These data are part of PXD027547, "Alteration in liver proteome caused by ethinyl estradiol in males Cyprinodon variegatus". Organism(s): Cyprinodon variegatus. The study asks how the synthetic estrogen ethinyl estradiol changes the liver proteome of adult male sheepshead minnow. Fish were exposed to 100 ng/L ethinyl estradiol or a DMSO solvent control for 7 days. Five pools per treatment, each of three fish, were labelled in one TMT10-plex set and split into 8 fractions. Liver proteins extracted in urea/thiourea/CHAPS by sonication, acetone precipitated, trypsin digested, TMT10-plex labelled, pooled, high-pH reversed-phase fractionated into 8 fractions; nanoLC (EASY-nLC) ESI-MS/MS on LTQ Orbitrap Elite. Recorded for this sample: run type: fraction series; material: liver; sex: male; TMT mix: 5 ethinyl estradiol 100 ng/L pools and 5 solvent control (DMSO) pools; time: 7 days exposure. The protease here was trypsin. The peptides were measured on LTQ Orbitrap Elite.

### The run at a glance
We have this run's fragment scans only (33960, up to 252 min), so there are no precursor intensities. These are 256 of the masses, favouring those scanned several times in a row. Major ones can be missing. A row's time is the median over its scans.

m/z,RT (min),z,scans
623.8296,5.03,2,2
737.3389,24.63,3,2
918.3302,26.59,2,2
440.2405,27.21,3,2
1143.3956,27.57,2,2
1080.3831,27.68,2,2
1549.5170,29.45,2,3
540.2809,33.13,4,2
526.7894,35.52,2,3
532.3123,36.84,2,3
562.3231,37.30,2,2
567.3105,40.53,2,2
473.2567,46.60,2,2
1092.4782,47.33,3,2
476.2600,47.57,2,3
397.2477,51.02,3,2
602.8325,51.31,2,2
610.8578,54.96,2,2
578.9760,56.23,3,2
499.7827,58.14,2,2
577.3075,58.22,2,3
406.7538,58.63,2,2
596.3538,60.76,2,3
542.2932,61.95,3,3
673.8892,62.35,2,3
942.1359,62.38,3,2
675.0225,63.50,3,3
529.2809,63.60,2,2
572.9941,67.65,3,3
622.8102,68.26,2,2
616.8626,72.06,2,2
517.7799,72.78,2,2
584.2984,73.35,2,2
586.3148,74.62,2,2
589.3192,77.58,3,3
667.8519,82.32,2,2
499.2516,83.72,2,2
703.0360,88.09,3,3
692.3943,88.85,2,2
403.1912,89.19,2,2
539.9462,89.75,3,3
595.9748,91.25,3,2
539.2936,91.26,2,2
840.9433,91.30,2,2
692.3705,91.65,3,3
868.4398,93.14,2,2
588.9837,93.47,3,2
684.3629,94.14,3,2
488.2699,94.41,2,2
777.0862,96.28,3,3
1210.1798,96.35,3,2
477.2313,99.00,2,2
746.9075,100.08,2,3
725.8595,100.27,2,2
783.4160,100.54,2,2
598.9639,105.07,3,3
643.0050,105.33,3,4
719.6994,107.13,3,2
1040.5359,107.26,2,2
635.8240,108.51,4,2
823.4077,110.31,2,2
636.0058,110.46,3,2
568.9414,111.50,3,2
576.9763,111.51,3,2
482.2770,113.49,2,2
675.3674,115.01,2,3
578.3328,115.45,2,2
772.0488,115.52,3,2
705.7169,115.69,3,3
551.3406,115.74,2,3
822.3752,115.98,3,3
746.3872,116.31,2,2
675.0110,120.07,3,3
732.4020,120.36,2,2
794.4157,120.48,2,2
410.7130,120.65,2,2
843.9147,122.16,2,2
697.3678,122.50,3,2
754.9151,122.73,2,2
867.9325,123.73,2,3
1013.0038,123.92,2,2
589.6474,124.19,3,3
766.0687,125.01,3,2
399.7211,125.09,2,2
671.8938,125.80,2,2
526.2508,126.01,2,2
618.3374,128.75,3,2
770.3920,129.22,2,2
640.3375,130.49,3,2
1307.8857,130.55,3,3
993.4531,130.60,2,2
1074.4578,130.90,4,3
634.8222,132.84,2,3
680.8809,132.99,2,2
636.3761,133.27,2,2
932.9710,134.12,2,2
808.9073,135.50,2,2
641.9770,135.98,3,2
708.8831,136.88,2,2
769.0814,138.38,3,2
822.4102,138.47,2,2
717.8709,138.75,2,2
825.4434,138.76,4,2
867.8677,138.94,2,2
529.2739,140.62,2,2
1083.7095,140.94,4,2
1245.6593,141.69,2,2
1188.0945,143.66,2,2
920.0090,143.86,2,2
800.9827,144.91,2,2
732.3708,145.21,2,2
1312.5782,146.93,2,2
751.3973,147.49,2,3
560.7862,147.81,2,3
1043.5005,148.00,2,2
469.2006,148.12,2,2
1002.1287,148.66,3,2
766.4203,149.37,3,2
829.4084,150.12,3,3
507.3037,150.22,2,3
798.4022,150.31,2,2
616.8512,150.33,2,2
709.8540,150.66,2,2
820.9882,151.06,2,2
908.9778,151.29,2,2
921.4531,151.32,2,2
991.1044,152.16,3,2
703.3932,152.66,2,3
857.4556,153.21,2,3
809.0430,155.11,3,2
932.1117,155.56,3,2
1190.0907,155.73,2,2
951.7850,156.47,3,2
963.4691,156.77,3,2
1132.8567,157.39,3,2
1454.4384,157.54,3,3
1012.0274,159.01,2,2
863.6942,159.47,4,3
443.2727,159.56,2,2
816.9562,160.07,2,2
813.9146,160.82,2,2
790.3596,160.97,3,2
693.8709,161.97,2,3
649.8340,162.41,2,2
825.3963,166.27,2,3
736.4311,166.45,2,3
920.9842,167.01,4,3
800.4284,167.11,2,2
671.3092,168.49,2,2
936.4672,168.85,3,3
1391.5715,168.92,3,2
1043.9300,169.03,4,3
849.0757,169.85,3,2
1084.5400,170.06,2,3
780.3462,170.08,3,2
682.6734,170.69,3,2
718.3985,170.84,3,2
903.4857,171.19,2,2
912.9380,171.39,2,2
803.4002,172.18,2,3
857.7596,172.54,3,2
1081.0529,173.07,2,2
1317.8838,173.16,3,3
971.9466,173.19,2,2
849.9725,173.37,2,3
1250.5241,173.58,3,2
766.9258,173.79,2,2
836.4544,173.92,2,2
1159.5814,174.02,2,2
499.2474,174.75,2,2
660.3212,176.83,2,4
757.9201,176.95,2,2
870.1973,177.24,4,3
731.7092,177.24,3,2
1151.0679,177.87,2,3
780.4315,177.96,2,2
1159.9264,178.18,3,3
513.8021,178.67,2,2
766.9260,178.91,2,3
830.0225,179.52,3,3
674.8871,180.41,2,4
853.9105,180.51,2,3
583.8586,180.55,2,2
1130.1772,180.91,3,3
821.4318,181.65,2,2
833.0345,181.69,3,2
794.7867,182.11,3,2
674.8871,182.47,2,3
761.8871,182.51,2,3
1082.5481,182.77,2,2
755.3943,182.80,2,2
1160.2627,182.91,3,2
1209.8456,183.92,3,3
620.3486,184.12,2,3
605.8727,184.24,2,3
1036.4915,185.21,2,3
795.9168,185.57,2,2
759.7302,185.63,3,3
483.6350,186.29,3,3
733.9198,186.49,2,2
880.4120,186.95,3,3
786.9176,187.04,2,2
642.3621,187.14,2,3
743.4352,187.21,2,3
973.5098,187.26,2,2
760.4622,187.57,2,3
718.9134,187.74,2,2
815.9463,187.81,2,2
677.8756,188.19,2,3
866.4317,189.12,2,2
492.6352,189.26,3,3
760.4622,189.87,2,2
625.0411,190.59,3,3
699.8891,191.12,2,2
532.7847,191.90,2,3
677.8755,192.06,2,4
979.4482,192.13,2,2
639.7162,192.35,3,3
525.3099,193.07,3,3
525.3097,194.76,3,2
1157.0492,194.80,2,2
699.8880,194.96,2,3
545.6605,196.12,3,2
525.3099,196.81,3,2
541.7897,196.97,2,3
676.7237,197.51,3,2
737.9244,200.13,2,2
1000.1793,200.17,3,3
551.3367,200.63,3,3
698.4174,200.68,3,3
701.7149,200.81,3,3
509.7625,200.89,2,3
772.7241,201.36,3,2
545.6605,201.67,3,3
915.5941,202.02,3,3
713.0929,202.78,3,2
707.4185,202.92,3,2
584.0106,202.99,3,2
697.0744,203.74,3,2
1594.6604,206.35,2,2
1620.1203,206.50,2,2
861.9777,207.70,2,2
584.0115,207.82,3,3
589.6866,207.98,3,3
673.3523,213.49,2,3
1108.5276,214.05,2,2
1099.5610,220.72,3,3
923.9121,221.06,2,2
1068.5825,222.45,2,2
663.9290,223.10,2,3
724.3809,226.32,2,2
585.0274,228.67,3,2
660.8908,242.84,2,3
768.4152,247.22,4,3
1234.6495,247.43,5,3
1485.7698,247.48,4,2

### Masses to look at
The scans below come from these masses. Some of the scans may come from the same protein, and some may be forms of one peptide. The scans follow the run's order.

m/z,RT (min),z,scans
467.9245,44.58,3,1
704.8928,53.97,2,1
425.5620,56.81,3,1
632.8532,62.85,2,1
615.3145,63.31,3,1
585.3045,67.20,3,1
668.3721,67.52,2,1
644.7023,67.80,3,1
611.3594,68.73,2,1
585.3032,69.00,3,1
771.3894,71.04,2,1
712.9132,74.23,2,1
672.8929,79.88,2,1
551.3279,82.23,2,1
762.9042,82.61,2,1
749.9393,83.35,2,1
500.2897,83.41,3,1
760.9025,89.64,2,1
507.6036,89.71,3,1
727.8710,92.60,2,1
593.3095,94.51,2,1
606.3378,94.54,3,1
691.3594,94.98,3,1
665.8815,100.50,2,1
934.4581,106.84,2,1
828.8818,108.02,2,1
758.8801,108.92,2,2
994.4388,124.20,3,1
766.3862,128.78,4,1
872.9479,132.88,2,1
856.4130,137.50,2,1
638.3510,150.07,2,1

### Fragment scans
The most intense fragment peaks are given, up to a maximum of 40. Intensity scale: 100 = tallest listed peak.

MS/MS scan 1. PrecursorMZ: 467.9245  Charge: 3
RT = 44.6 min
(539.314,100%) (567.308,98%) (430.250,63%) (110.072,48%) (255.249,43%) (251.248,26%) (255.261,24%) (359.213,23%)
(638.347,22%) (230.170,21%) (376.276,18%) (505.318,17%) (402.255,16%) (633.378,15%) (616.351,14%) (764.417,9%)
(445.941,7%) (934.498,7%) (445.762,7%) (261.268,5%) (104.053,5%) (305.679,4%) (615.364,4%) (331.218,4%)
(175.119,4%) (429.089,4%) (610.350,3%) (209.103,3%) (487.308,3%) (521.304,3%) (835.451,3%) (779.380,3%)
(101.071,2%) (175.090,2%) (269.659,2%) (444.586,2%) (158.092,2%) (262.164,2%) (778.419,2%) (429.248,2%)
Interpretation: (tmt)-EAHAMQEK(tmt) (very strong)
From: Flotillin (A0A3Q2G6T6)
Peak labels:
y(1) 376.276
y(2) 505.318
y(3) 633.378
y(4) 764.417
y(5) 835.451
b(1) 359.213
b(2) 430.250
b(3) 567.308
b(4) 638.347
y(2)-H2O 487.308
y(3)-H2O 615.364
y(3)-NH3 616.351
a(1) 331.218
a(2) 402.255
a(3) 539.314
a(4) 610.350
internal AH 209.103
imm. Q 101.071
imm. M 104.053
imm. H 110.072
whole tag 230.170

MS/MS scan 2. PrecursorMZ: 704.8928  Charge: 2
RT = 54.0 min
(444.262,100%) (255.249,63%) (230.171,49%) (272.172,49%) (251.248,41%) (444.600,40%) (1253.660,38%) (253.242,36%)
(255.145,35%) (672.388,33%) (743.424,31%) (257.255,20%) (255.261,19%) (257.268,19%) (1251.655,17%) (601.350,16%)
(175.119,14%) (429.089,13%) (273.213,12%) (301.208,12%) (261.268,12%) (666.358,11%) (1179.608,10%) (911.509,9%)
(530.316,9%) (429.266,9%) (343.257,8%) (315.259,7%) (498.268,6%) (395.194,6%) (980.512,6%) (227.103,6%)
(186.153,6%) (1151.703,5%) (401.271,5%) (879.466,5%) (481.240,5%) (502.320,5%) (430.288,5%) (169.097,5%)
Interpretation: (tmt)-AQTAAAPAPEPR (very strong)
From: a variant or close relative of Succinate dehydrogenase [ubiquinone] iron-sulfur subunit, mitochondrial (A0A3Q2DIZ9)
Peak labels:
y(1) 175.119
y(2) 272.172
y(4) 498.268
y(6) 666.358
y(9) 879.466
y(10) 980.512
b(1) 301.208
b(2) 429.266
b(3) 530.316
b(4) 601.350
b(5) 672.388
b(6) 743.424
b(8) 911.509
y(2)-NH3 255.145
y(4)-NH3 481.240
a(1) 273.213
a(2) 401.271
a(3) 502.320
internal PAPE 395.194
whole tag 230.171

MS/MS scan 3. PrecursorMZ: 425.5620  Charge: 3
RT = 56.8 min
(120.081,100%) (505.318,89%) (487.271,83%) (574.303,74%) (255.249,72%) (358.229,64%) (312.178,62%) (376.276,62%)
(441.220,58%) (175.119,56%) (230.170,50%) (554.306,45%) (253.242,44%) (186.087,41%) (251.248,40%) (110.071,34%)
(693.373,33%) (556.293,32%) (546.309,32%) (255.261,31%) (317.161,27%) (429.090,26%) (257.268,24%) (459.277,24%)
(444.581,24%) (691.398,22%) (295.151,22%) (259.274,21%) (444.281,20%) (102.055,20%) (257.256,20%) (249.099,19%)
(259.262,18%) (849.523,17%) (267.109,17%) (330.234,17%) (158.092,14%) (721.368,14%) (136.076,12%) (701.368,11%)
Interpretation: (tmt)-QESFIEHR (very strong)
From: Vigilin (A0A3Q2GMX5)
Peak labels:
y(1) 175.119
y(2) 312.178
y(3) 441.220
y(4) 554.306
y(5) 701.368
b(1) 358.229
b(2) 487.271
b(3) 574.303
b(4) 721.368
y(1)-NH3 158.092
y(2)-NH3 295.151
b(3)-H2O 556.293
a(1) 330.234
a(2) 459.277
a(3) 546.309
a(4) 693.373
internal EH-H2O 249.099
internal EH 267.109
imm. E 102.055
imm. H 110.071
imm. F 120.081
whole tag 230.170

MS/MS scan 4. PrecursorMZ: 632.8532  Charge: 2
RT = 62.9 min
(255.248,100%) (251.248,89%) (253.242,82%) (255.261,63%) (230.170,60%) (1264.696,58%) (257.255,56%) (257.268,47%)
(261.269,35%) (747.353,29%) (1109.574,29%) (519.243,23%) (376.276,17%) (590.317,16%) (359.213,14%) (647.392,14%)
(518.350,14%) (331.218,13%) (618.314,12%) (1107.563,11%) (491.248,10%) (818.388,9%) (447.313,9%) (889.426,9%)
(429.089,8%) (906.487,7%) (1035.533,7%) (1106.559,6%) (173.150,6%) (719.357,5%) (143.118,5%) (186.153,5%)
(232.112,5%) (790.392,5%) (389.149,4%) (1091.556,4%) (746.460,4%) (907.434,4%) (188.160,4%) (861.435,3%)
Interpretation: (tmt)-EC(cam)VEAAK(tmt) (very strong)
From: Vigilin (A0A3Q2GMX5)
Peak labels:
y(1) 376.276
y(2) 447.313
y(3) 518.350
y(4) 647.392
y(5) 746.460
y(6) 906.487
b(1) 359.213
b(2) 519.243
b(3) 618.314
b(4) 747.353
b(5) 818.388
b(6) 889.426
a(1) 331.218
a(2) 491.248
a(3) 590.317
a(4) 719.357
a(5) 790.392
a(6) 861.435
parent 1264.696
internal C(cam)VE 389.149
whole tag 230.170

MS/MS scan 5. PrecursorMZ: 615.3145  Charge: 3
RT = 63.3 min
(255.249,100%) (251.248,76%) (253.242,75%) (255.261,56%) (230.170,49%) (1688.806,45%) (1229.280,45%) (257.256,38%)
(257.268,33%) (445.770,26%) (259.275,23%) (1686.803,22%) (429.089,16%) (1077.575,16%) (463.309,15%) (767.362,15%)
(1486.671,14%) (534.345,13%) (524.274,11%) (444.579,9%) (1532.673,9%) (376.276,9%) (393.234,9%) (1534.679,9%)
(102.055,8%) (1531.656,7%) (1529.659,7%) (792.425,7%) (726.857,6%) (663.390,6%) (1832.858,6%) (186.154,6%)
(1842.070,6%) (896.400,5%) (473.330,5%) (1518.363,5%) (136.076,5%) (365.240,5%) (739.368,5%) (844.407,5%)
Interpretation: (tmt)-YMNEEREEASK(tmt) (strong)
From: All-trans-retinol 13,14-reductase (A0A3Q2CY84)
Peak labels:
y(1) 376.276
y(2) 463.309
y(3) 534.345
y(4) 663.390
y(5) 792.425
y(7) 1077.575
b(1) 393.234
b(2) 524.274
b(4) 767.362
b(5) 896.400
a(1) 365.240
a(4) 739.368
imm. E 102.055
imm. Y 136.076
whole tag 230.170

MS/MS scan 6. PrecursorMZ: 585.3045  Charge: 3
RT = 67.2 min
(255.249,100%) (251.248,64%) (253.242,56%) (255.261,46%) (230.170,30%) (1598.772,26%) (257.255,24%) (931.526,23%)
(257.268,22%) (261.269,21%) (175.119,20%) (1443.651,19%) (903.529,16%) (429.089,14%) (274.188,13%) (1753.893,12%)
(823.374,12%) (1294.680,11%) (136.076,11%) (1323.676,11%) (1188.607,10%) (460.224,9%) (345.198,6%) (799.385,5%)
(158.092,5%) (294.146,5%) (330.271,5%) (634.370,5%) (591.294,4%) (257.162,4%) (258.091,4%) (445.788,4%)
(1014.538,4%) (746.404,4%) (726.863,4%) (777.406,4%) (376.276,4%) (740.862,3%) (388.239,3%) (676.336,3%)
Interpretation: (tmt)-DN(deam)GGK(tmt)PC(cam)YEVR (very strong)
From: Dipeptidyl peptidase 3 (A0A3Q2E713)
Peak labels:
y(1) 175.119
y(2) 274.188
y(6) 823.374
y(9) 1294.680
b(1) 345.198
b(2) 460.224
b(5) 931.526
b(7) 1188.607
b(8)++ 676.336
b(9)++ 740.862
y(1)-NH3 158.092
y(2)-NH3 257.162
a(5) 903.529
parent 1753.893
imm. Y 136.076
whole tag 230.170

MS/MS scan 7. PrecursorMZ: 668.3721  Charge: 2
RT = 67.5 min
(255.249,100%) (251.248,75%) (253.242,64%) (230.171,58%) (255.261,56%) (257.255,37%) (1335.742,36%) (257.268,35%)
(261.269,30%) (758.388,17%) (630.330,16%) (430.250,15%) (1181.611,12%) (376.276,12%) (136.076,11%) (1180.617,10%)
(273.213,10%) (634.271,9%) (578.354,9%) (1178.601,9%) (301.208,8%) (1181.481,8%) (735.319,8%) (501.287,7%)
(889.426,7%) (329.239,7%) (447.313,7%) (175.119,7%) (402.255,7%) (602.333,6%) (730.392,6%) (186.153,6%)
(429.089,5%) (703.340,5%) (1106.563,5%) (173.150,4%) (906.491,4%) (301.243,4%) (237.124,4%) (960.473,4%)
Interpretation: (tmt)-AEAEQMAK(tmt) (very strong)
From: Flotillin (A0A3Q2G6T6)
Peak labels:
y(1) 376.276
y(2) 447.313
y(3) 578.354
y(6) 906.491
b(1) 301.208
b(2) 430.250
b(3) 501.287
b(4) 630.330
b(5) 758.388
b(6) 889.426
b(7) 960.473
a(1) 273.213
a(2) 402.255
a(4) 602.333
a(5) 730.392
parent 1335.742
whole tag 230.171

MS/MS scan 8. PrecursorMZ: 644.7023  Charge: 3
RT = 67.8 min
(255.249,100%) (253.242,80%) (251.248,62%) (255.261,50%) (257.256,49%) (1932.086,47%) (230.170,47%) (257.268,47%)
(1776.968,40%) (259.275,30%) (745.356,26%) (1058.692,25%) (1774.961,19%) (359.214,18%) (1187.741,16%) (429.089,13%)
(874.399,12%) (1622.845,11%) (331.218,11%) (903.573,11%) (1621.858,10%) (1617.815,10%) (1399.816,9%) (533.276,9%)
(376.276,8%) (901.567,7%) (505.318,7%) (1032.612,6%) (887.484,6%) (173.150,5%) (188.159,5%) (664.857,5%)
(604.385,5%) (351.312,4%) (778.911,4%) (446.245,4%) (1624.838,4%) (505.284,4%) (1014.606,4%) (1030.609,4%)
Interpretation: (tmt)-ESSPDEPK(tmt)VEK(tmt) (very strong)
From: Heterochromatin protein 1-binding protein 3 (A0A3Q2GM78)
Peak labels:
y(1) 376.276
y(2) 505.318
y(3) 604.385
y(5) 1058.692
y(6) 1187.741
y(8) 1399.816
b(1) 359.214
b(2) 446.245
b(3) 533.276
b(5) 745.356
b(6) 874.399
b(8)++ 664.857
b(10)++ 778.911
a(1) 331.218
a(3) 505.284
parent 1932.086
whole tag 230.170

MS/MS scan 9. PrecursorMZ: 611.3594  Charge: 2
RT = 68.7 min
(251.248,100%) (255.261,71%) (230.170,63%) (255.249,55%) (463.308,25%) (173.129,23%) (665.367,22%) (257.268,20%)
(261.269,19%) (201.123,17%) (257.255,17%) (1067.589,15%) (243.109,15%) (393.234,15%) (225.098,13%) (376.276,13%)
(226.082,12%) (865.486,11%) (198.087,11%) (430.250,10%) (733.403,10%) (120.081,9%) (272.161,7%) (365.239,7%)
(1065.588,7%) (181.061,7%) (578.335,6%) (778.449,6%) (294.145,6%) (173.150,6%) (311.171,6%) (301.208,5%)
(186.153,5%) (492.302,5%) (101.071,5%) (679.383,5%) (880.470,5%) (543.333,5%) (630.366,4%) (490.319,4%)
Interpretation: (tmt)-AELSESK(tmt) (strong)
From: Alpha-tropomyosin (TPM1, A0A3Q2D5Z1)
Peak labels:
y(1) 376.276
y(2) 463.308
y(4) 679.383
b(1) 301.208
b(2) 430.250
b(3) 543.333
b(4) 630.366
whole tag 230.170

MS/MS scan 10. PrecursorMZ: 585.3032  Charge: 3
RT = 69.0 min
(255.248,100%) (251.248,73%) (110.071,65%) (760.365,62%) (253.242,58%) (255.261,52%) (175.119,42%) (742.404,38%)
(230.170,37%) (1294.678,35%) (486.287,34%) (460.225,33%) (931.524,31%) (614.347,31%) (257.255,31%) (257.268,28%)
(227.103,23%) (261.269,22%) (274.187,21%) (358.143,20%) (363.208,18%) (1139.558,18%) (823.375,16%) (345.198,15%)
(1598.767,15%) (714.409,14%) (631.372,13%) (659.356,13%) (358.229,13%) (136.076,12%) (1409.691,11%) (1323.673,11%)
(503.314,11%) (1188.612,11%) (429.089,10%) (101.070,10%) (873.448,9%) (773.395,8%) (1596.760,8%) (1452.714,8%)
The same precursor as scan 6, but 2 min later. Recurring here: scan 6's b(1), b(2), b(5), b(7), y(1), y(2), y(6) and y(9).
Interpretation: (tmt)-DN(deam)GGK(tmt)PC(cam)YEVR (very strong)
From: Dipeptidyl peptidase 3 (A0A3Q2E713)
Peak labels:
y(1) 175.119
y(2) 274.187
y(6) 823.375
y(9) 1294.678
b(1) 345.198
b(2) 460.225
b(5) 931.524
b(7) 1188.612
imm. Y 136.076
whole tag 230.170

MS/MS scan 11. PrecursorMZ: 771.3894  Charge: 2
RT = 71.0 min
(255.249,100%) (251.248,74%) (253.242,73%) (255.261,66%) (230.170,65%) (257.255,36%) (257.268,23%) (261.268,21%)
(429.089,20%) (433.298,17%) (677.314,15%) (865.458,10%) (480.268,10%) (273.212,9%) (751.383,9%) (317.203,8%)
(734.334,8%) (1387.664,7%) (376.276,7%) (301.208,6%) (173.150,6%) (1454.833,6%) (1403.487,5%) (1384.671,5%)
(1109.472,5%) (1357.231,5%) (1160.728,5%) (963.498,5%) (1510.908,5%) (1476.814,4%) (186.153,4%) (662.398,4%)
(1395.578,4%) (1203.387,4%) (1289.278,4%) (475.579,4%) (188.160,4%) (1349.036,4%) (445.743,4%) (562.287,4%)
Interpretation: (tmt)-ATC(cam)N(deam)GPYDGK(tmt) (moderate)
From: Glyoxalase domain-containing protein 4 (A0A3Q2G1X4), if the peptide is right
Peak labels:
y(1) 376.276
y(2) 433.298
y(6) 865.458
b(1) 301.208
b(3) 562.287
b(4) 677.314
b(5) 734.334
b(8) 1109.472
a(1) 273.212
whole tag 230.170

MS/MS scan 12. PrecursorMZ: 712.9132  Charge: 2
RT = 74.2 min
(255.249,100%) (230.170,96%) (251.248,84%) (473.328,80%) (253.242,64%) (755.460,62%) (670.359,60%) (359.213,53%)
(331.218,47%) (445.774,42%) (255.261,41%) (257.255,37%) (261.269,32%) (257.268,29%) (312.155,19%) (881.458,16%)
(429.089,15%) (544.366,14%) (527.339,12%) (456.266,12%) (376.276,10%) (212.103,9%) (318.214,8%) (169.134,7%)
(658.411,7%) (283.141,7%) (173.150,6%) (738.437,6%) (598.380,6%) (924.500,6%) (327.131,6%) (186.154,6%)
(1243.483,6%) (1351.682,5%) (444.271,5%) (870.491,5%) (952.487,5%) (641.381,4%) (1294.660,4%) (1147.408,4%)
Interpretation: (tmt)-EPVDPNAPK(tmt) (very strong)
From: Vigilin (A0A3Q2GMX5)
Peak labels:
y(1) 376.276
y(2) 473.328
y(3) 544.366
y(4) 658.411
y(5) 755.460
y(6) 870.491
b(1) 359.213
b(2) 456.266
b(4) 670.359
b(6) 881.458
b(7) 952.487
y(4)-NH3 641.381
y(5)-NH3 738.437
a(1) 331.218
a(3) 527.339
a(7) 924.500
internal PNA 283.141
internal PVD 312.155
internal DPN 327.131
whole tag 230.170

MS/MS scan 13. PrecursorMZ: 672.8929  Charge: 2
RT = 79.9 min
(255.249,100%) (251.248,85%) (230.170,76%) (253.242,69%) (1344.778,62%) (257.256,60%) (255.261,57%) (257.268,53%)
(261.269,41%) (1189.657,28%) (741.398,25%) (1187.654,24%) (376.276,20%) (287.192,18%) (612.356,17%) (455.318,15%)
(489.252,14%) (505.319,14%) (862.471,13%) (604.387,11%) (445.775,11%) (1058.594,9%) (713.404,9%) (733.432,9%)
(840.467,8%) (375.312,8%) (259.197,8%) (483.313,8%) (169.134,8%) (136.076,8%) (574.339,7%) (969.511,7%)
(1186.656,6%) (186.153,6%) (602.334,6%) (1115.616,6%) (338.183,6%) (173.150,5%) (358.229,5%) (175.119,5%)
Interpretation: (tmt)-GPVEEVEK(tmt) (very strong)
From: Vigilin (A0A3Q2GMX5)
Peak labels:
y(1) 376.276
y(2) 505.319
y(3) 604.387
y(4) 733.432
y(5) 862.471
y(7) 1058.594
b(1) 287.192
b(3) 483.313
b(4) 612.356
b(5) 741.398
b(6) 840.467
b(7) 969.511
a(1) 259.197
a(3) 455.318
a(5) 713.404
parent 1344.778
whole tag 230.170

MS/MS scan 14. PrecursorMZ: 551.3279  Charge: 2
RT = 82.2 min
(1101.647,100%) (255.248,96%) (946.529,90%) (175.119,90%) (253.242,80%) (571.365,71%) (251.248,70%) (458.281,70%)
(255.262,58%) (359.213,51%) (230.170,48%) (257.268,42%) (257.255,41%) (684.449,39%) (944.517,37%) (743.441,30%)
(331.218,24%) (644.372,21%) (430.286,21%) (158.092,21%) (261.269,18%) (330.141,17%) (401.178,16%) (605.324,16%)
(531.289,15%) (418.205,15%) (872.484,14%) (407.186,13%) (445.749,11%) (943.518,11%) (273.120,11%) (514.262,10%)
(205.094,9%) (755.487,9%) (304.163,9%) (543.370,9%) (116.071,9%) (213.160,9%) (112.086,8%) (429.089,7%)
Interpretation: (tmt)-EVILAGDR (strong)
From: ADP-ribosylation factor-like 6 interacting protein 1 (A0A3Q2CC46)
Peak labels:
y(1) 175.119
y(4) 418.205
y(5) 531.289
y(6) 644.372
y(7) 743.441
b(1) 359.213
b(2) 458.281
b(3) 571.365
b(4) 684.449
b(5) 755.487
y(1)-NH3 158.092
y(2)-NH3 273.120
y(3)-NH3 330.141
y(4)-NH3 401.178
y(5)-NH3 514.262
a(1) 331.218
a(2) 430.286
a(3) 543.370
parent 1101.647
internal VI 213.160
imm. R-NH3 112.086
whole tag 230.170

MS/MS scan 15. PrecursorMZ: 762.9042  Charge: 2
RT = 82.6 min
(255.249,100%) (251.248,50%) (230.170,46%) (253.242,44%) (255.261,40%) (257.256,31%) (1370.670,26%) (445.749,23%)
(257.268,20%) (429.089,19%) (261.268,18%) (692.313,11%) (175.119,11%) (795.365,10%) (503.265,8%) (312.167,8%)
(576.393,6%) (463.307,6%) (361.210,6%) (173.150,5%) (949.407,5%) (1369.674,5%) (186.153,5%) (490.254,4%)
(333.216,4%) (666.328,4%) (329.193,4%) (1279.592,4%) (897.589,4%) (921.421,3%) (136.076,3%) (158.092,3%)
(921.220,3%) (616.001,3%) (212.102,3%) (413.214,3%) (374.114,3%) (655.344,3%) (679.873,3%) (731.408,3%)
Interpretation: (tmt)-MESDQELSK(tmt) (strong)
From: U5 small nuclear ribonucleoprotein 200 kDa helicase (A0A3Q2D8B3)
Peak labels:
y(2) 463.307
y(3) 576.393
b(1) 361.210
b(2) 490.254
b(4) 692.313
b(6) 949.407
a(1) 333.216
a(6) 921.421
whole tag 230.170
Probable second peptide in the scan: (tmt)-TGDYELTSTPGR (2+, m/z 763.39): y(1) 175.119, y(3) 329.193, b(3) 503.265, b(4) 666.328, y(7) 731.408

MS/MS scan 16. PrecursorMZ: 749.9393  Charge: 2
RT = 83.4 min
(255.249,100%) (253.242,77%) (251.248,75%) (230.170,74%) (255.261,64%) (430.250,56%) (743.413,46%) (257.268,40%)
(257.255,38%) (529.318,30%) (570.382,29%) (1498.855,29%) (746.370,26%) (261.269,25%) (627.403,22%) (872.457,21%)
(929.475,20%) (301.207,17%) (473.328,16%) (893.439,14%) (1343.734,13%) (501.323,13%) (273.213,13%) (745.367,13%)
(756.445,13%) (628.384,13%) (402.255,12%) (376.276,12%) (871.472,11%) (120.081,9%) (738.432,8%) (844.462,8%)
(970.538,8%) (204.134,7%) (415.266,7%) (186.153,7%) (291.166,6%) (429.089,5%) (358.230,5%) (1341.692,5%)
Interpretation: (tmt)-AEVVDEGPPK(tmt) (strong)
From: peptidylprolyl isomerase (A0A3Q2E8D5)
Peak labels:
y(1) 376.276
y(2) 473.328
y(3) 570.382
y(4) 627.403
y(5) 756.445
y(6) 871.472
y(7) 970.538
b(1) 301.207
b(2) 430.250
b(3) 529.318
b(4) 628.384
b(5) 743.413
b(6) 872.457
b(7) 929.475
y(5)-H2O 738.432
a(1) 273.213
a(2) 402.255
a(3) 501.323
a(6) 844.462
parent 1498.855
whole tag 230.170

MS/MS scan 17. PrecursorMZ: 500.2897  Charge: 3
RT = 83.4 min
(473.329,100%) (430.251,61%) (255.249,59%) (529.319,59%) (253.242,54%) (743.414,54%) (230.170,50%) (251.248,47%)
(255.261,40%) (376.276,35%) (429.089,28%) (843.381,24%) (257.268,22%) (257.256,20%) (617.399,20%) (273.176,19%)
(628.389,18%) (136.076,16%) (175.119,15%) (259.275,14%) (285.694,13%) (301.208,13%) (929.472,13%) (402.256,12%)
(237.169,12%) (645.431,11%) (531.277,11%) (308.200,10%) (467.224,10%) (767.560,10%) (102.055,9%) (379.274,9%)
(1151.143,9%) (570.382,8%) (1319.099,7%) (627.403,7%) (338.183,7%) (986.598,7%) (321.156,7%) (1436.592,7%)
The same neutral mass as scan 16, at another charge and at about the same time. Shared peaks include that scan's b(3), b(4), b(5), b(7), y(1), y(2), y(3) and y(4).
Interpretation: (tmt)-AEVVDEGPPK(tmt) (very strong)
From: peptidylprolyl isomerase (A0A3Q2E8D5)
Peak labels:
y(1) 376.276
y(2) 473.329
y(2)++ 237.169
y(3) 570.382
y(3)++ 285.694
y(4) 627.403
b(1) 301.208
b(2) 430.251
b(3) 529.319
b(4) 628.389
b(5) 743.414
b(7) 929.472
a(2) 402.256
imm. E 102.055
whole tag 230.170

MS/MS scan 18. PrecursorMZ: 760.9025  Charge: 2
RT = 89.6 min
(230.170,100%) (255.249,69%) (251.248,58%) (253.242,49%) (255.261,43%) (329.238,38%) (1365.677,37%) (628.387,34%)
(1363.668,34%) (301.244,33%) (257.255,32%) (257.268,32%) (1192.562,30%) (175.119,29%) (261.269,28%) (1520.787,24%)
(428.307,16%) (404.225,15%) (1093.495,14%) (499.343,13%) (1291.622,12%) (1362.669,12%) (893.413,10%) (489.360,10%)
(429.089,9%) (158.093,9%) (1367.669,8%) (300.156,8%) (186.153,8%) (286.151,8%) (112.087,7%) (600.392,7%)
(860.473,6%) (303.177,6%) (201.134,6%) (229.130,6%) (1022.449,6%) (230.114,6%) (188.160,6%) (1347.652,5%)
Interpretation: (tmt)-VVAEMTQETGAR (very strong)
From: Vigilin (A0A3Q2GMX5)
Peak labels:
y(1) 175.119
y(3) 303.177
y(4) 404.225
y(8) 893.413
y(9) 1022.449
y(10) 1093.495
y(11) 1192.562
b(1) 329.238
b(2) 428.307
b(3) 499.343
b(4) 628.387
b(6) 860.473
y(1)-NH3 158.093
y(2)-NH3 229.130
y(3)-NH3 286.151
a(1) 301.244
a(4) 600.392
parent 1520.787
internal TGA 230.114
internal VAE 300.156
imm. R-NH3 112.087
whole tag 230.170

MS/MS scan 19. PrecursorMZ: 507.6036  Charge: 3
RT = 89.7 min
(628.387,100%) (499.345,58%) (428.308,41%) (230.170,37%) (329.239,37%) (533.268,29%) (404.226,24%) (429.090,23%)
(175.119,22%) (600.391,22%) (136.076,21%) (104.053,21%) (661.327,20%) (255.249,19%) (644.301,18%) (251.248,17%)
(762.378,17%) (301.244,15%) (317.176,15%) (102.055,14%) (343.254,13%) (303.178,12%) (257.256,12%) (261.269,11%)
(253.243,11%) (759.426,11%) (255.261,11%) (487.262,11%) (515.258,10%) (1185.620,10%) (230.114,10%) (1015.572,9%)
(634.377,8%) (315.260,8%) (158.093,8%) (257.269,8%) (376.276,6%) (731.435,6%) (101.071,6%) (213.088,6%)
Same neutral mass as scan 18, at another charge and at about the same time. The peaks in common include scan 18's b(1), b(2), b(3), b(4), y(1), y(3) and y(4).
Interpretation: (tmt)-VVAEMTQETGAR (very strong)
From: Vigilin (A0A3Q2GMX5)
Peak labels:
y(1) 175.119
y(3) 303.178
y(4) 404.226
y(5) 533.268
y(6) 661.327
y(7) 762.378
b(1) 329.239
b(2) 428.308
b(3) 499.345
b(4) 628.387
b(5) 759.426
y(1)-NH3 158.093
y(5)-H2O 515.258
y(6)-NH3 644.301
a(1) 301.244
a(4) 600.391
a(5) 731.435
internal TQ 230.114
imm. Q 101.071
imm. E 102.055
imm. M 104.053
whole tag 230.170

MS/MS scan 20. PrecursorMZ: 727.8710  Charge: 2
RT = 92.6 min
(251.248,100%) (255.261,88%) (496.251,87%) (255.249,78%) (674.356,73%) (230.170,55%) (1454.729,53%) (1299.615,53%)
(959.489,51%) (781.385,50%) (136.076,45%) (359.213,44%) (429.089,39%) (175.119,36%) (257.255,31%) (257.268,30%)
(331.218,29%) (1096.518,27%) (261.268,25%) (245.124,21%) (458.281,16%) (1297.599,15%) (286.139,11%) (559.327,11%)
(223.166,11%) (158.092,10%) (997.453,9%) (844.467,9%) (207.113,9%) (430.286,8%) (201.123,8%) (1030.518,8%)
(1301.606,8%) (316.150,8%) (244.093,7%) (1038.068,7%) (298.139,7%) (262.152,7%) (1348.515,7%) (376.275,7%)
Interpretation: (tmt)-EVTDIGDAYSR (very strong)
From: Beta-hexosaminidase (A0A3Q2CRX3)
Peak labels:
y(1) 175.119
y(2) 262.152
y(4) 496.251
y(7) 781.385
y(9) 997.453
y(10) 1096.518
b(1) 359.213
b(2) 458.281
b(3) 559.327
b(4) 674.356
b(6) 844.467
b(7) 959.489
b(8) 1030.518
y(1)-NH3 158.092
y(2)-NH3 245.124
a(1) 331.218
a(2) 430.286
parent 1454.729
internal VT 201.123
internal GDA 244.093
internal DIG 286.139
internal VTD-H2O 298.139
internal VTD 316.150
imm. Y 136.076
whole tag 230.170

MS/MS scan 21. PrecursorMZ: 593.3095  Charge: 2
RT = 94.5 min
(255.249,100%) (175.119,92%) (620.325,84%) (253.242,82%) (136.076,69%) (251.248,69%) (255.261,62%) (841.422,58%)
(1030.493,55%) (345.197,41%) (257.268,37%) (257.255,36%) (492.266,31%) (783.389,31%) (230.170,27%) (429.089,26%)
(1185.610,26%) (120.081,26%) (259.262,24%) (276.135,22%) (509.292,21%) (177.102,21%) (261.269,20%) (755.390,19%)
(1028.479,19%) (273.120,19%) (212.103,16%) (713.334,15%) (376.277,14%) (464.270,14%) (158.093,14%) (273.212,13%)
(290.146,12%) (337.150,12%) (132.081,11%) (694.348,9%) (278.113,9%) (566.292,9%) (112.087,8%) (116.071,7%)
Interpretation: (tmt)-DFQYIDR (very strong)
From: Epsin 1a (A0A3Q2FC92)
Peak labels:
y(1) 175.119
y(2) 290.146
y(4) 566.292
y(5) 694.348
y(6) 841.422
b(1) 345.197
b(2) 492.266
b(3) 620.325
b(4) 783.389
y(1)-NH3 158.093
y(2)-NH3 273.120
a(2) 464.270
a(4) 755.390
parent 1185.610
imm. R-NH3 112.087
imm. F 120.081
imm. Y 136.076
whole tag 230.170

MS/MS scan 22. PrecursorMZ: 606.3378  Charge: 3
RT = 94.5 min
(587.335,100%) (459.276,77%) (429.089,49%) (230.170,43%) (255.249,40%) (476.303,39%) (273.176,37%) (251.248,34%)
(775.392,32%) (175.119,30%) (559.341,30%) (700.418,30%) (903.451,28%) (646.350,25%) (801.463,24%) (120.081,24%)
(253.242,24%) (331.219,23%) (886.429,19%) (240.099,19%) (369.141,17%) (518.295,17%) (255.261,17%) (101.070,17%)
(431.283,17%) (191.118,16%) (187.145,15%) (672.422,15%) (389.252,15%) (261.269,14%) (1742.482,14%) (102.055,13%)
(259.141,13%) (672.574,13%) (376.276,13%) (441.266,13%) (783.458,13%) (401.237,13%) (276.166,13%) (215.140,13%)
Interpretation: (tmt)-TQQITLQEQEITR (very strong)
From: Flotillin (A0A3Q2G6T6)
Peak labels:
y(1) 175.119
y(2) 276.166
y(3) 389.252
y(4) 518.295
y(5) 646.350
y(6) 775.392
y(7) 903.451
b(1) 331.219
b(2) 459.276
b(3) 587.335
b(4) 700.418
b(5) 801.463
y(2)-NH3 259.141
y(7)-NH3 886.429
b(2)-H2O 441.266
b(5)-H2O 783.458
a(2) 431.283
a(3) 559.341
a(4) 672.422
internal IT-CO 187.145
internal IT 215.140
imm. Q 101.070
imm. E 102.055
whole tag 230.170

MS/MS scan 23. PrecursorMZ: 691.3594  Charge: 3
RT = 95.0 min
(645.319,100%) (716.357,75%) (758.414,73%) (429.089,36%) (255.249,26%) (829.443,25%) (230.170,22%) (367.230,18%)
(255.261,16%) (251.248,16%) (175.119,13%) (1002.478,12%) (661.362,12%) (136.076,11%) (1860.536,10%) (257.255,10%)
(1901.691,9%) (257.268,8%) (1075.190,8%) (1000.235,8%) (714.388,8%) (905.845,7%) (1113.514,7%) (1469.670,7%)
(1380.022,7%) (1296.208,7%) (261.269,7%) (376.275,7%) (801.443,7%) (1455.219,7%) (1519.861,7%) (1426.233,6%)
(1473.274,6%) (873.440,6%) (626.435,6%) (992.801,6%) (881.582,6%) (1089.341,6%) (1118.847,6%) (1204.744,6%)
Interpretation: (tmt)-HYDAILQEDPTNTAVR (very strong)
From: ER membrane protein complex subunit 2 (A0A3Q2CWH9)
Peak labels:
y(1) 175.119
y(6) 661.362
y(7) 758.414
y(8) 873.440
y(9) 1002.478
b(1) 367.230
b(3) 645.319
b(4) 716.357
b(5) 829.443
y(10)-NH3 1113.514
a(5) 801.443
imm. Y 136.076
whole tag 230.170

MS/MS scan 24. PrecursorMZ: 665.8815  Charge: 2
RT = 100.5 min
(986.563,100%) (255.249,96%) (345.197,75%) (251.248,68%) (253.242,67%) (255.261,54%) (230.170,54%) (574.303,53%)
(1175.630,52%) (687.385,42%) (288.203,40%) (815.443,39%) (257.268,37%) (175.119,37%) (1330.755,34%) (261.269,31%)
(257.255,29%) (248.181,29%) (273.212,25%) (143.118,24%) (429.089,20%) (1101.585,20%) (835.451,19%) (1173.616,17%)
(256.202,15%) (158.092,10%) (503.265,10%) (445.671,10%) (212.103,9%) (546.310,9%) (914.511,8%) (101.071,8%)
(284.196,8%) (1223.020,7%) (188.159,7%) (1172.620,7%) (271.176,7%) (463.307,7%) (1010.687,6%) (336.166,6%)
Interpretation: (tmt)-N(deam)GTAIQVEIR (very strong)
From: Aminomethyltransferase (A0A3Q2CTK3)
Peak labels:
y(1) 175.119
y(2) 288.203
y(9) 986.563
b(1) 345.197
b(3) 503.265
b(4) 574.303
b(5) 687.385
b(6) 815.443
b(7) 914.511
y(1)-NH3 158.092
y(2)-NH3 271.176
a(4) 546.310
parent 1330.755
imm. Q 101.071
whole tag 230.170

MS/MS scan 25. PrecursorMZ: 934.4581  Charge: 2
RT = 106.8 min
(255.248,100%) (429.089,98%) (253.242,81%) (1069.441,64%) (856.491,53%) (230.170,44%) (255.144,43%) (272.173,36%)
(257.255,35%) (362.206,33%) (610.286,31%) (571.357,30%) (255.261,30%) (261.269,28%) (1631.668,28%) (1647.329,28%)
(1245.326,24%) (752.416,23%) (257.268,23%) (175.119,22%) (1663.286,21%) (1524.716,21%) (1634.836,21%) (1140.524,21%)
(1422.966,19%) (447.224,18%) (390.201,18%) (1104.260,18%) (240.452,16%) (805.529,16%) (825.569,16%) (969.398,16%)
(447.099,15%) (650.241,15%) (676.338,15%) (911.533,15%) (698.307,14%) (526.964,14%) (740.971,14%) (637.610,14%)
Interpretation: (tmt)-C(cam)GYTGEDGVEISVPR (very strong)
From: Aminomethyltransferase (A0A3Q2CTK3)
Peak labels:
y(1) 175.119
y(2) 272.173
y(5) 571.357
y(8) 856.491
b(1) 390.201
b(2) 447.224
b(3) 610.286
b(8) 1069.441
y(2)-NH3 255.144
a(1) 362.206
whole tag 230.170

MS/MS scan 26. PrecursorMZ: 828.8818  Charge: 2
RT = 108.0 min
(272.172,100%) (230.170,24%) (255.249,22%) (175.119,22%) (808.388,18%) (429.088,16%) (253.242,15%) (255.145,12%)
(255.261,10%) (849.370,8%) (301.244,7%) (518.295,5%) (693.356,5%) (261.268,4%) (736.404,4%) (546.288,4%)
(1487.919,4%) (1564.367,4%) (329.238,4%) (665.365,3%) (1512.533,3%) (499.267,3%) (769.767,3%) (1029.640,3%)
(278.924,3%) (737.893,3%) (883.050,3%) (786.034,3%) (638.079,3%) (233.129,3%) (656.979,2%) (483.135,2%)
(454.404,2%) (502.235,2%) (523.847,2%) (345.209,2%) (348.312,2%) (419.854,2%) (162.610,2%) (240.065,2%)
Interpretation: (tmt)-VGC(cam)FDPYSDDPR (very strong)
From: LLGL scribble cell polarity complex component 1 (A0A3Q2G7E5)
Peak labels:
y(1) 175.119
y(2) 272.172
y(4) 502.235
y(7) 849.370
b(1) 329.238
b(3) 546.288
b(4) 693.356
b(5) 808.388
y(2)-NH3 255.145
a(1) 301.244
a(3) 518.295
a(4) 665.365
whole tag 230.170

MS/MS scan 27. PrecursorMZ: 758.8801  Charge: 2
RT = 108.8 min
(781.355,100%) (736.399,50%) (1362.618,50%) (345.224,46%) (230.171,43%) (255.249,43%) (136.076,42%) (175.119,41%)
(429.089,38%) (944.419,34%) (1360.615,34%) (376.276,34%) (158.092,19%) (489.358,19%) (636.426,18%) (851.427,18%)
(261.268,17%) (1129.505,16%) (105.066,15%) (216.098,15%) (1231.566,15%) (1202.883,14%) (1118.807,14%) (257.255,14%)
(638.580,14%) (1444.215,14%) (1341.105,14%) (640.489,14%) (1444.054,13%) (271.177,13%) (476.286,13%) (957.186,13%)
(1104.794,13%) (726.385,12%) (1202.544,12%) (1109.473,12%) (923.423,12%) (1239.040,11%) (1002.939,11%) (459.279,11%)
Interpretation: (tmt)-GTYDDYVEGLR (very strong)
From: a variant or close relative of EF-hand domain-containing protein (A0A3Q2DI71)
Peak labels:
y(1) 175.119
y(3) 345.224
y(6) 736.399
y(7) 851.427
y(9) 1129.505
b(5) 781.355
b(6) 944.419
y(1)-NH3 158.092
y(2)-NH3 271.177
imm. Y 136.076
whole tag 230.171

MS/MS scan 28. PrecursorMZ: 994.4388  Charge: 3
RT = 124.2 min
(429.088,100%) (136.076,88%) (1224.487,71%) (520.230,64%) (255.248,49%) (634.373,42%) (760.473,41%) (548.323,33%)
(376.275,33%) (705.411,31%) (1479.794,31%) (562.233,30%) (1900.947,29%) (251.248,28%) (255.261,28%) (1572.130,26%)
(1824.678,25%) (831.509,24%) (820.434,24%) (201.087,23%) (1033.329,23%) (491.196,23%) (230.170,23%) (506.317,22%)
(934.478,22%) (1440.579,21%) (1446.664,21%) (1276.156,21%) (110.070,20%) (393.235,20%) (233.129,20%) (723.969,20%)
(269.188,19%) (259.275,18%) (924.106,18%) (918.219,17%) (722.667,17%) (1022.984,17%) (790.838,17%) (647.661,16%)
Interpretation: (tmt)-YIQAN(deam)GGIDTEDSYPYEAEDGQC(cam)R (moderate)
From: Cathepsin L.1 (A0A3Q2D3A3), if the peptide is right
Peak labels:
y(4) 520.230
y(10) 1224.487
b(1) 393.235
b(2) 506.317
b(3) 634.373
b(4) 705.411
b(5) 820.434
b(7) 934.478
imm. Y 136.076
whole tag 230.170

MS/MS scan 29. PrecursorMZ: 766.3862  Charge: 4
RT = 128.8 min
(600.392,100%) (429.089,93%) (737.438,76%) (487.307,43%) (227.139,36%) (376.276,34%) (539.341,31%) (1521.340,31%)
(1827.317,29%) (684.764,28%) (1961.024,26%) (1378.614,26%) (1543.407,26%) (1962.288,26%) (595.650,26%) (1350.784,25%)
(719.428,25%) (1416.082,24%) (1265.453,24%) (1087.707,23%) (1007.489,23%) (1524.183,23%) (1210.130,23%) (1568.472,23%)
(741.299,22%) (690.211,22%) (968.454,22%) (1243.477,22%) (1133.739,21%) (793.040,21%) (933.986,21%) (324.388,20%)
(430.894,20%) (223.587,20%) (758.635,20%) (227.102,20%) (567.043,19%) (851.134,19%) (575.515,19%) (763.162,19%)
Interpretation: (tmt)-SGLLPEQSGAAGGPSGEDEEDLPTYK(tmt) (weak)
From: Vigilin (A0A3Q2GMX5), if the peptide is right
Peak labels:
y(1) 376.276
y(2) 539.341
y(4) 737.438
b(3) 487.307
b(4) 600.392
y(4)-H2O 719.428

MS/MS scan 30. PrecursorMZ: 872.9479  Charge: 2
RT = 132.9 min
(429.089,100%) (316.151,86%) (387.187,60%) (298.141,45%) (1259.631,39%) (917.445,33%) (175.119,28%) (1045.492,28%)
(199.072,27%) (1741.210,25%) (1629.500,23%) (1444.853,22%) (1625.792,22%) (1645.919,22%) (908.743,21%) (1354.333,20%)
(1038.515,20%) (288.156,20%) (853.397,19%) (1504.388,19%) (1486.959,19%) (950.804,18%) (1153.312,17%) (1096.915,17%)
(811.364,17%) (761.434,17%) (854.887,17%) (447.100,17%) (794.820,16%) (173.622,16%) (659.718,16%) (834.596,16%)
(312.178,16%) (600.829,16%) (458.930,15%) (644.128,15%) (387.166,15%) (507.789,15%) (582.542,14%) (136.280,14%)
Interpretation: (ac)-SSVAVLTQESFIEHR (very strong)
From: Vigilin (A0A3Q2GMX5)
Peak labels:
y(1) 175.119
y(2) 312.178
y(7) 917.445
y(8) 1045.492
y(10) 1259.631
b(3) 316.151
b(4) 387.187
b(2)-H2O 199.072
b(3)-H2O 298.141
a(3) 288.156

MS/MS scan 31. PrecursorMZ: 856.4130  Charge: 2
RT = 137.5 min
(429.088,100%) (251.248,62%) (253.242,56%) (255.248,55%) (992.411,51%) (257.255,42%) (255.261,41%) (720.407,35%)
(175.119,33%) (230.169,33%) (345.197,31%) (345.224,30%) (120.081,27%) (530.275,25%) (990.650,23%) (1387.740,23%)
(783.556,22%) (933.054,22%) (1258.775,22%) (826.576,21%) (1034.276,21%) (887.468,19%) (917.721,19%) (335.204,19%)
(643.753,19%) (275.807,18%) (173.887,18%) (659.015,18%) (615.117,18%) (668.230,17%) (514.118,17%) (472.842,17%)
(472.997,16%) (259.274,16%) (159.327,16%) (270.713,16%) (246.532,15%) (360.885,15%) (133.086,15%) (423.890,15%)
Interpretation: (tmt)-DQGSMEDFVEGLR (strong)
From: EF-hand domain-containing protein (A0A3Q2DI71)
Peak labels:
y(1) 175.119
y(3) 345.224
y(6) 720.407
b(1) 345.197
b(3) 530.275
b(7) 992.411
imm. F 120.081
whole tag 230.169

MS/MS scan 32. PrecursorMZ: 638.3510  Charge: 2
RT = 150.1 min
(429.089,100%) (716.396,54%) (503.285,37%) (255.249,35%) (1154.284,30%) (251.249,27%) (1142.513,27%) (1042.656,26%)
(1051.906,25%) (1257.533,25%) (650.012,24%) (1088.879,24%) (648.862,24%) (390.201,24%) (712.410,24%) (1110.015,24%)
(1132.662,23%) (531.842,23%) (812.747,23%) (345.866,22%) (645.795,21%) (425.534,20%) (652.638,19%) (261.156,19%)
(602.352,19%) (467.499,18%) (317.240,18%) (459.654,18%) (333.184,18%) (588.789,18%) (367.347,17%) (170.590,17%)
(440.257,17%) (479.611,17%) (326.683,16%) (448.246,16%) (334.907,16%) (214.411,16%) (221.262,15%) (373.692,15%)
Interpretation: unidentified

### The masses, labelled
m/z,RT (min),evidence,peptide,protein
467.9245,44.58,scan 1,(tmt)-EAHAMQEK(tmt),Flotillin (A0A3Q2G6T6)
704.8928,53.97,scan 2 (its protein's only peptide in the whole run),(tmt)-AQTAAAPAPEPR,"a variant or close relative of Succinate dehydrogenase [ubiquinone] iron-sulfur subunit, mitochondrial (A0A3Q2DIZ9) (rests on one peptide)"
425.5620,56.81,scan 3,(tmt)-QESFIEHR,Vigilin (A0A3Q2GMX5)
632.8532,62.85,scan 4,(tmt)-EC(cam)VEAAK(tmt),Vigilin (A0A3Q2GMX5)
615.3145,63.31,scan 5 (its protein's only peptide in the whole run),(tmt)-YMNEEREEASK(tmt),"All-trans-retinol 13,14-reductase (A0A3Q2CY84) (rests on one peptide)"
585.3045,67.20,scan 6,(tmt)-DN(deam)GGK(tmt)PC(cam)YEVR,Dipeptidyl peptidase 3 (A0A3Q2E713)
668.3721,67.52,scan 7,(tmt)-AEAEQMAK(tmt),Flotillin (A0A3Q2G6T6)
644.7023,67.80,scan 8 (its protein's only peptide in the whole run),(tmt)-ESSPDEPK(tmt)VEK(tmt),Heterochromatin protein 1-binding protein 3 (A0A3Q2GM78) (rests on one peptide)
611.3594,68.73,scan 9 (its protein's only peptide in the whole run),(tmt)-AELSESK(tmt),TPM1 (rests on one peptide)
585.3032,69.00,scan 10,(tmt)-DN(deam)GGK(tmt)PC(cam)YEVR,Dipeptidyl peptidase 3 (A0A3Q2E713)
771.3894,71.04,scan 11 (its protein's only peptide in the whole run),(tmt)-ATC(cam)N(deam)GPYDGK(tmt) (uncertain),"Glyoxalase domain-containing protein 4 (A0A3Q2G1X4), if the peptide is right (rests on one peptide)"
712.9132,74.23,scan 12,(tmt)-EPVDPNAPK(tmt),Vigilin (A0A3Q2GMX5)
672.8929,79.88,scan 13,(tmt)-GPVEEVEK(tmt),Vigilin (A0A3Q2GMX5)
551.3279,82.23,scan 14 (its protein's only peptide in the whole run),(tmt)-EVILAGDR,ADP-ribosylation factor-like 6 interacting protein 1 (A0A3Q2CC46) (rests on one peptide)
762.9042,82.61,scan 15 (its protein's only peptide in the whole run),(tmt)-MESDQELSK(tmt),U5 small nuclear ribonucleoprotein 200 kDa helicase (A0A3Q2D8B3) (rests on one peptide)
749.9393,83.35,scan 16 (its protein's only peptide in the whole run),(tmt)-AEVVDEGPPK(tmt),peptidylprolyl isomerase (A0A3Q2E8D5) (rests on one peptide)
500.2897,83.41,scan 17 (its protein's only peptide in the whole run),(tmt)-AEVVDEGPPK(tmt),peptidylprolyl isomerase (A0A3Q2E8D5) (rests on one peptide)
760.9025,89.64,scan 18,(tmt)-VVAEMTQETGAR,Vigilin (A0A3Q2GMX5)
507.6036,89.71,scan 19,(tmt)-VVAEMTQETGAR,Vigilin (A0A3Q2GMX5)
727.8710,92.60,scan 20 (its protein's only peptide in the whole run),(tmt)-EVTDIGDAYSR,Beta-hexosaminidase (A0A3Q2CRX3) (rests on one peptide)
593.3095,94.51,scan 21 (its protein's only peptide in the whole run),(tmt)-DFQYIDR,Epsin 1a (A0A3Q2FC92) (rests on one peptide)
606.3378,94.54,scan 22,(tmt)-TQQITLQEQEITR,Flotillin (A0A3Q2G6T6)
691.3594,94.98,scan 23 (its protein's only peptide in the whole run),(tmt)-HYDAILQEDPTNTAVR,ER membrane protein complex subunit 2 (A0A3Q2CWH9) (rests on one peptide)
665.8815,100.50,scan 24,(tmt)-N(deam)GTAIQVEIR,Aminomethyltransferase (A0A3Q2CTK3)
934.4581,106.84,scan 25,(tmt)-C(cam)GYTGEDGVEISVPR,Aminomethyltransferase (A0A3Q2CTK3)
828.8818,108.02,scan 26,(tmt)-VGC(cam)FDPYSDDPR,LLGL scribble cell polarity complex component 1 (A0A3Q2G7E5)
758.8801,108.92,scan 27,(tmt)-GTYDDYVEGLR,a variant or close relative of EF-hand domain-containing protein (A0A3Q2DI71)
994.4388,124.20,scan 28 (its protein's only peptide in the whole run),(tmt)-YIQAN(deam)GGIDTEDSYPYEAEDGQC(cam)R (uncertain),"Cathepsin L.1 (A0A3Q2D3A3), if the peptide is right (rests on one peptide)"
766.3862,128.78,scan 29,(tmt)-SGLLPEQSGAAGGPSGEDEEDLPTYK(tmt) (uncertain),"Vigilin (A0A3Q2GMX5), if the peptide is right"
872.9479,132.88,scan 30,(ac)-SSVAVLTQESFIEHR,Vigilin (A0A3Q2GMX5)
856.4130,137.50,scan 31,(tmt)-DQGSMEDFVEGLR,EF-hand domain-containing protein (A0A3Q2DI71)
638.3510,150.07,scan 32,unassigned,-

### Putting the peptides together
- Scans 1, 7 and 22: 3 peptides of Flotillin (A0A3Q2G6T6). These scans cover residues 191-198, 262-274 and 333-340 of its 427 residues.
- Scans 3, 4, 12, 13, 18, 19 and 30: 6 peptides of Vigilin (A0A3Q2GMX5). These scans cover residues 2-16, 245-256, 705-712, 855-861 and 937-945 of its 1270 residues. Scan 29 may belong here too.
- Scans 24 and 25: 2 peptides of Aminomethyltransferase (A0A3Q2CTK3). These scans cover residues 233-247 and 382-391 of its 412 residues.
- Scans 27 and 31: 2 peptides of EF-hand domain-containing protein (A0A3Q2DI71) or of its close relatives.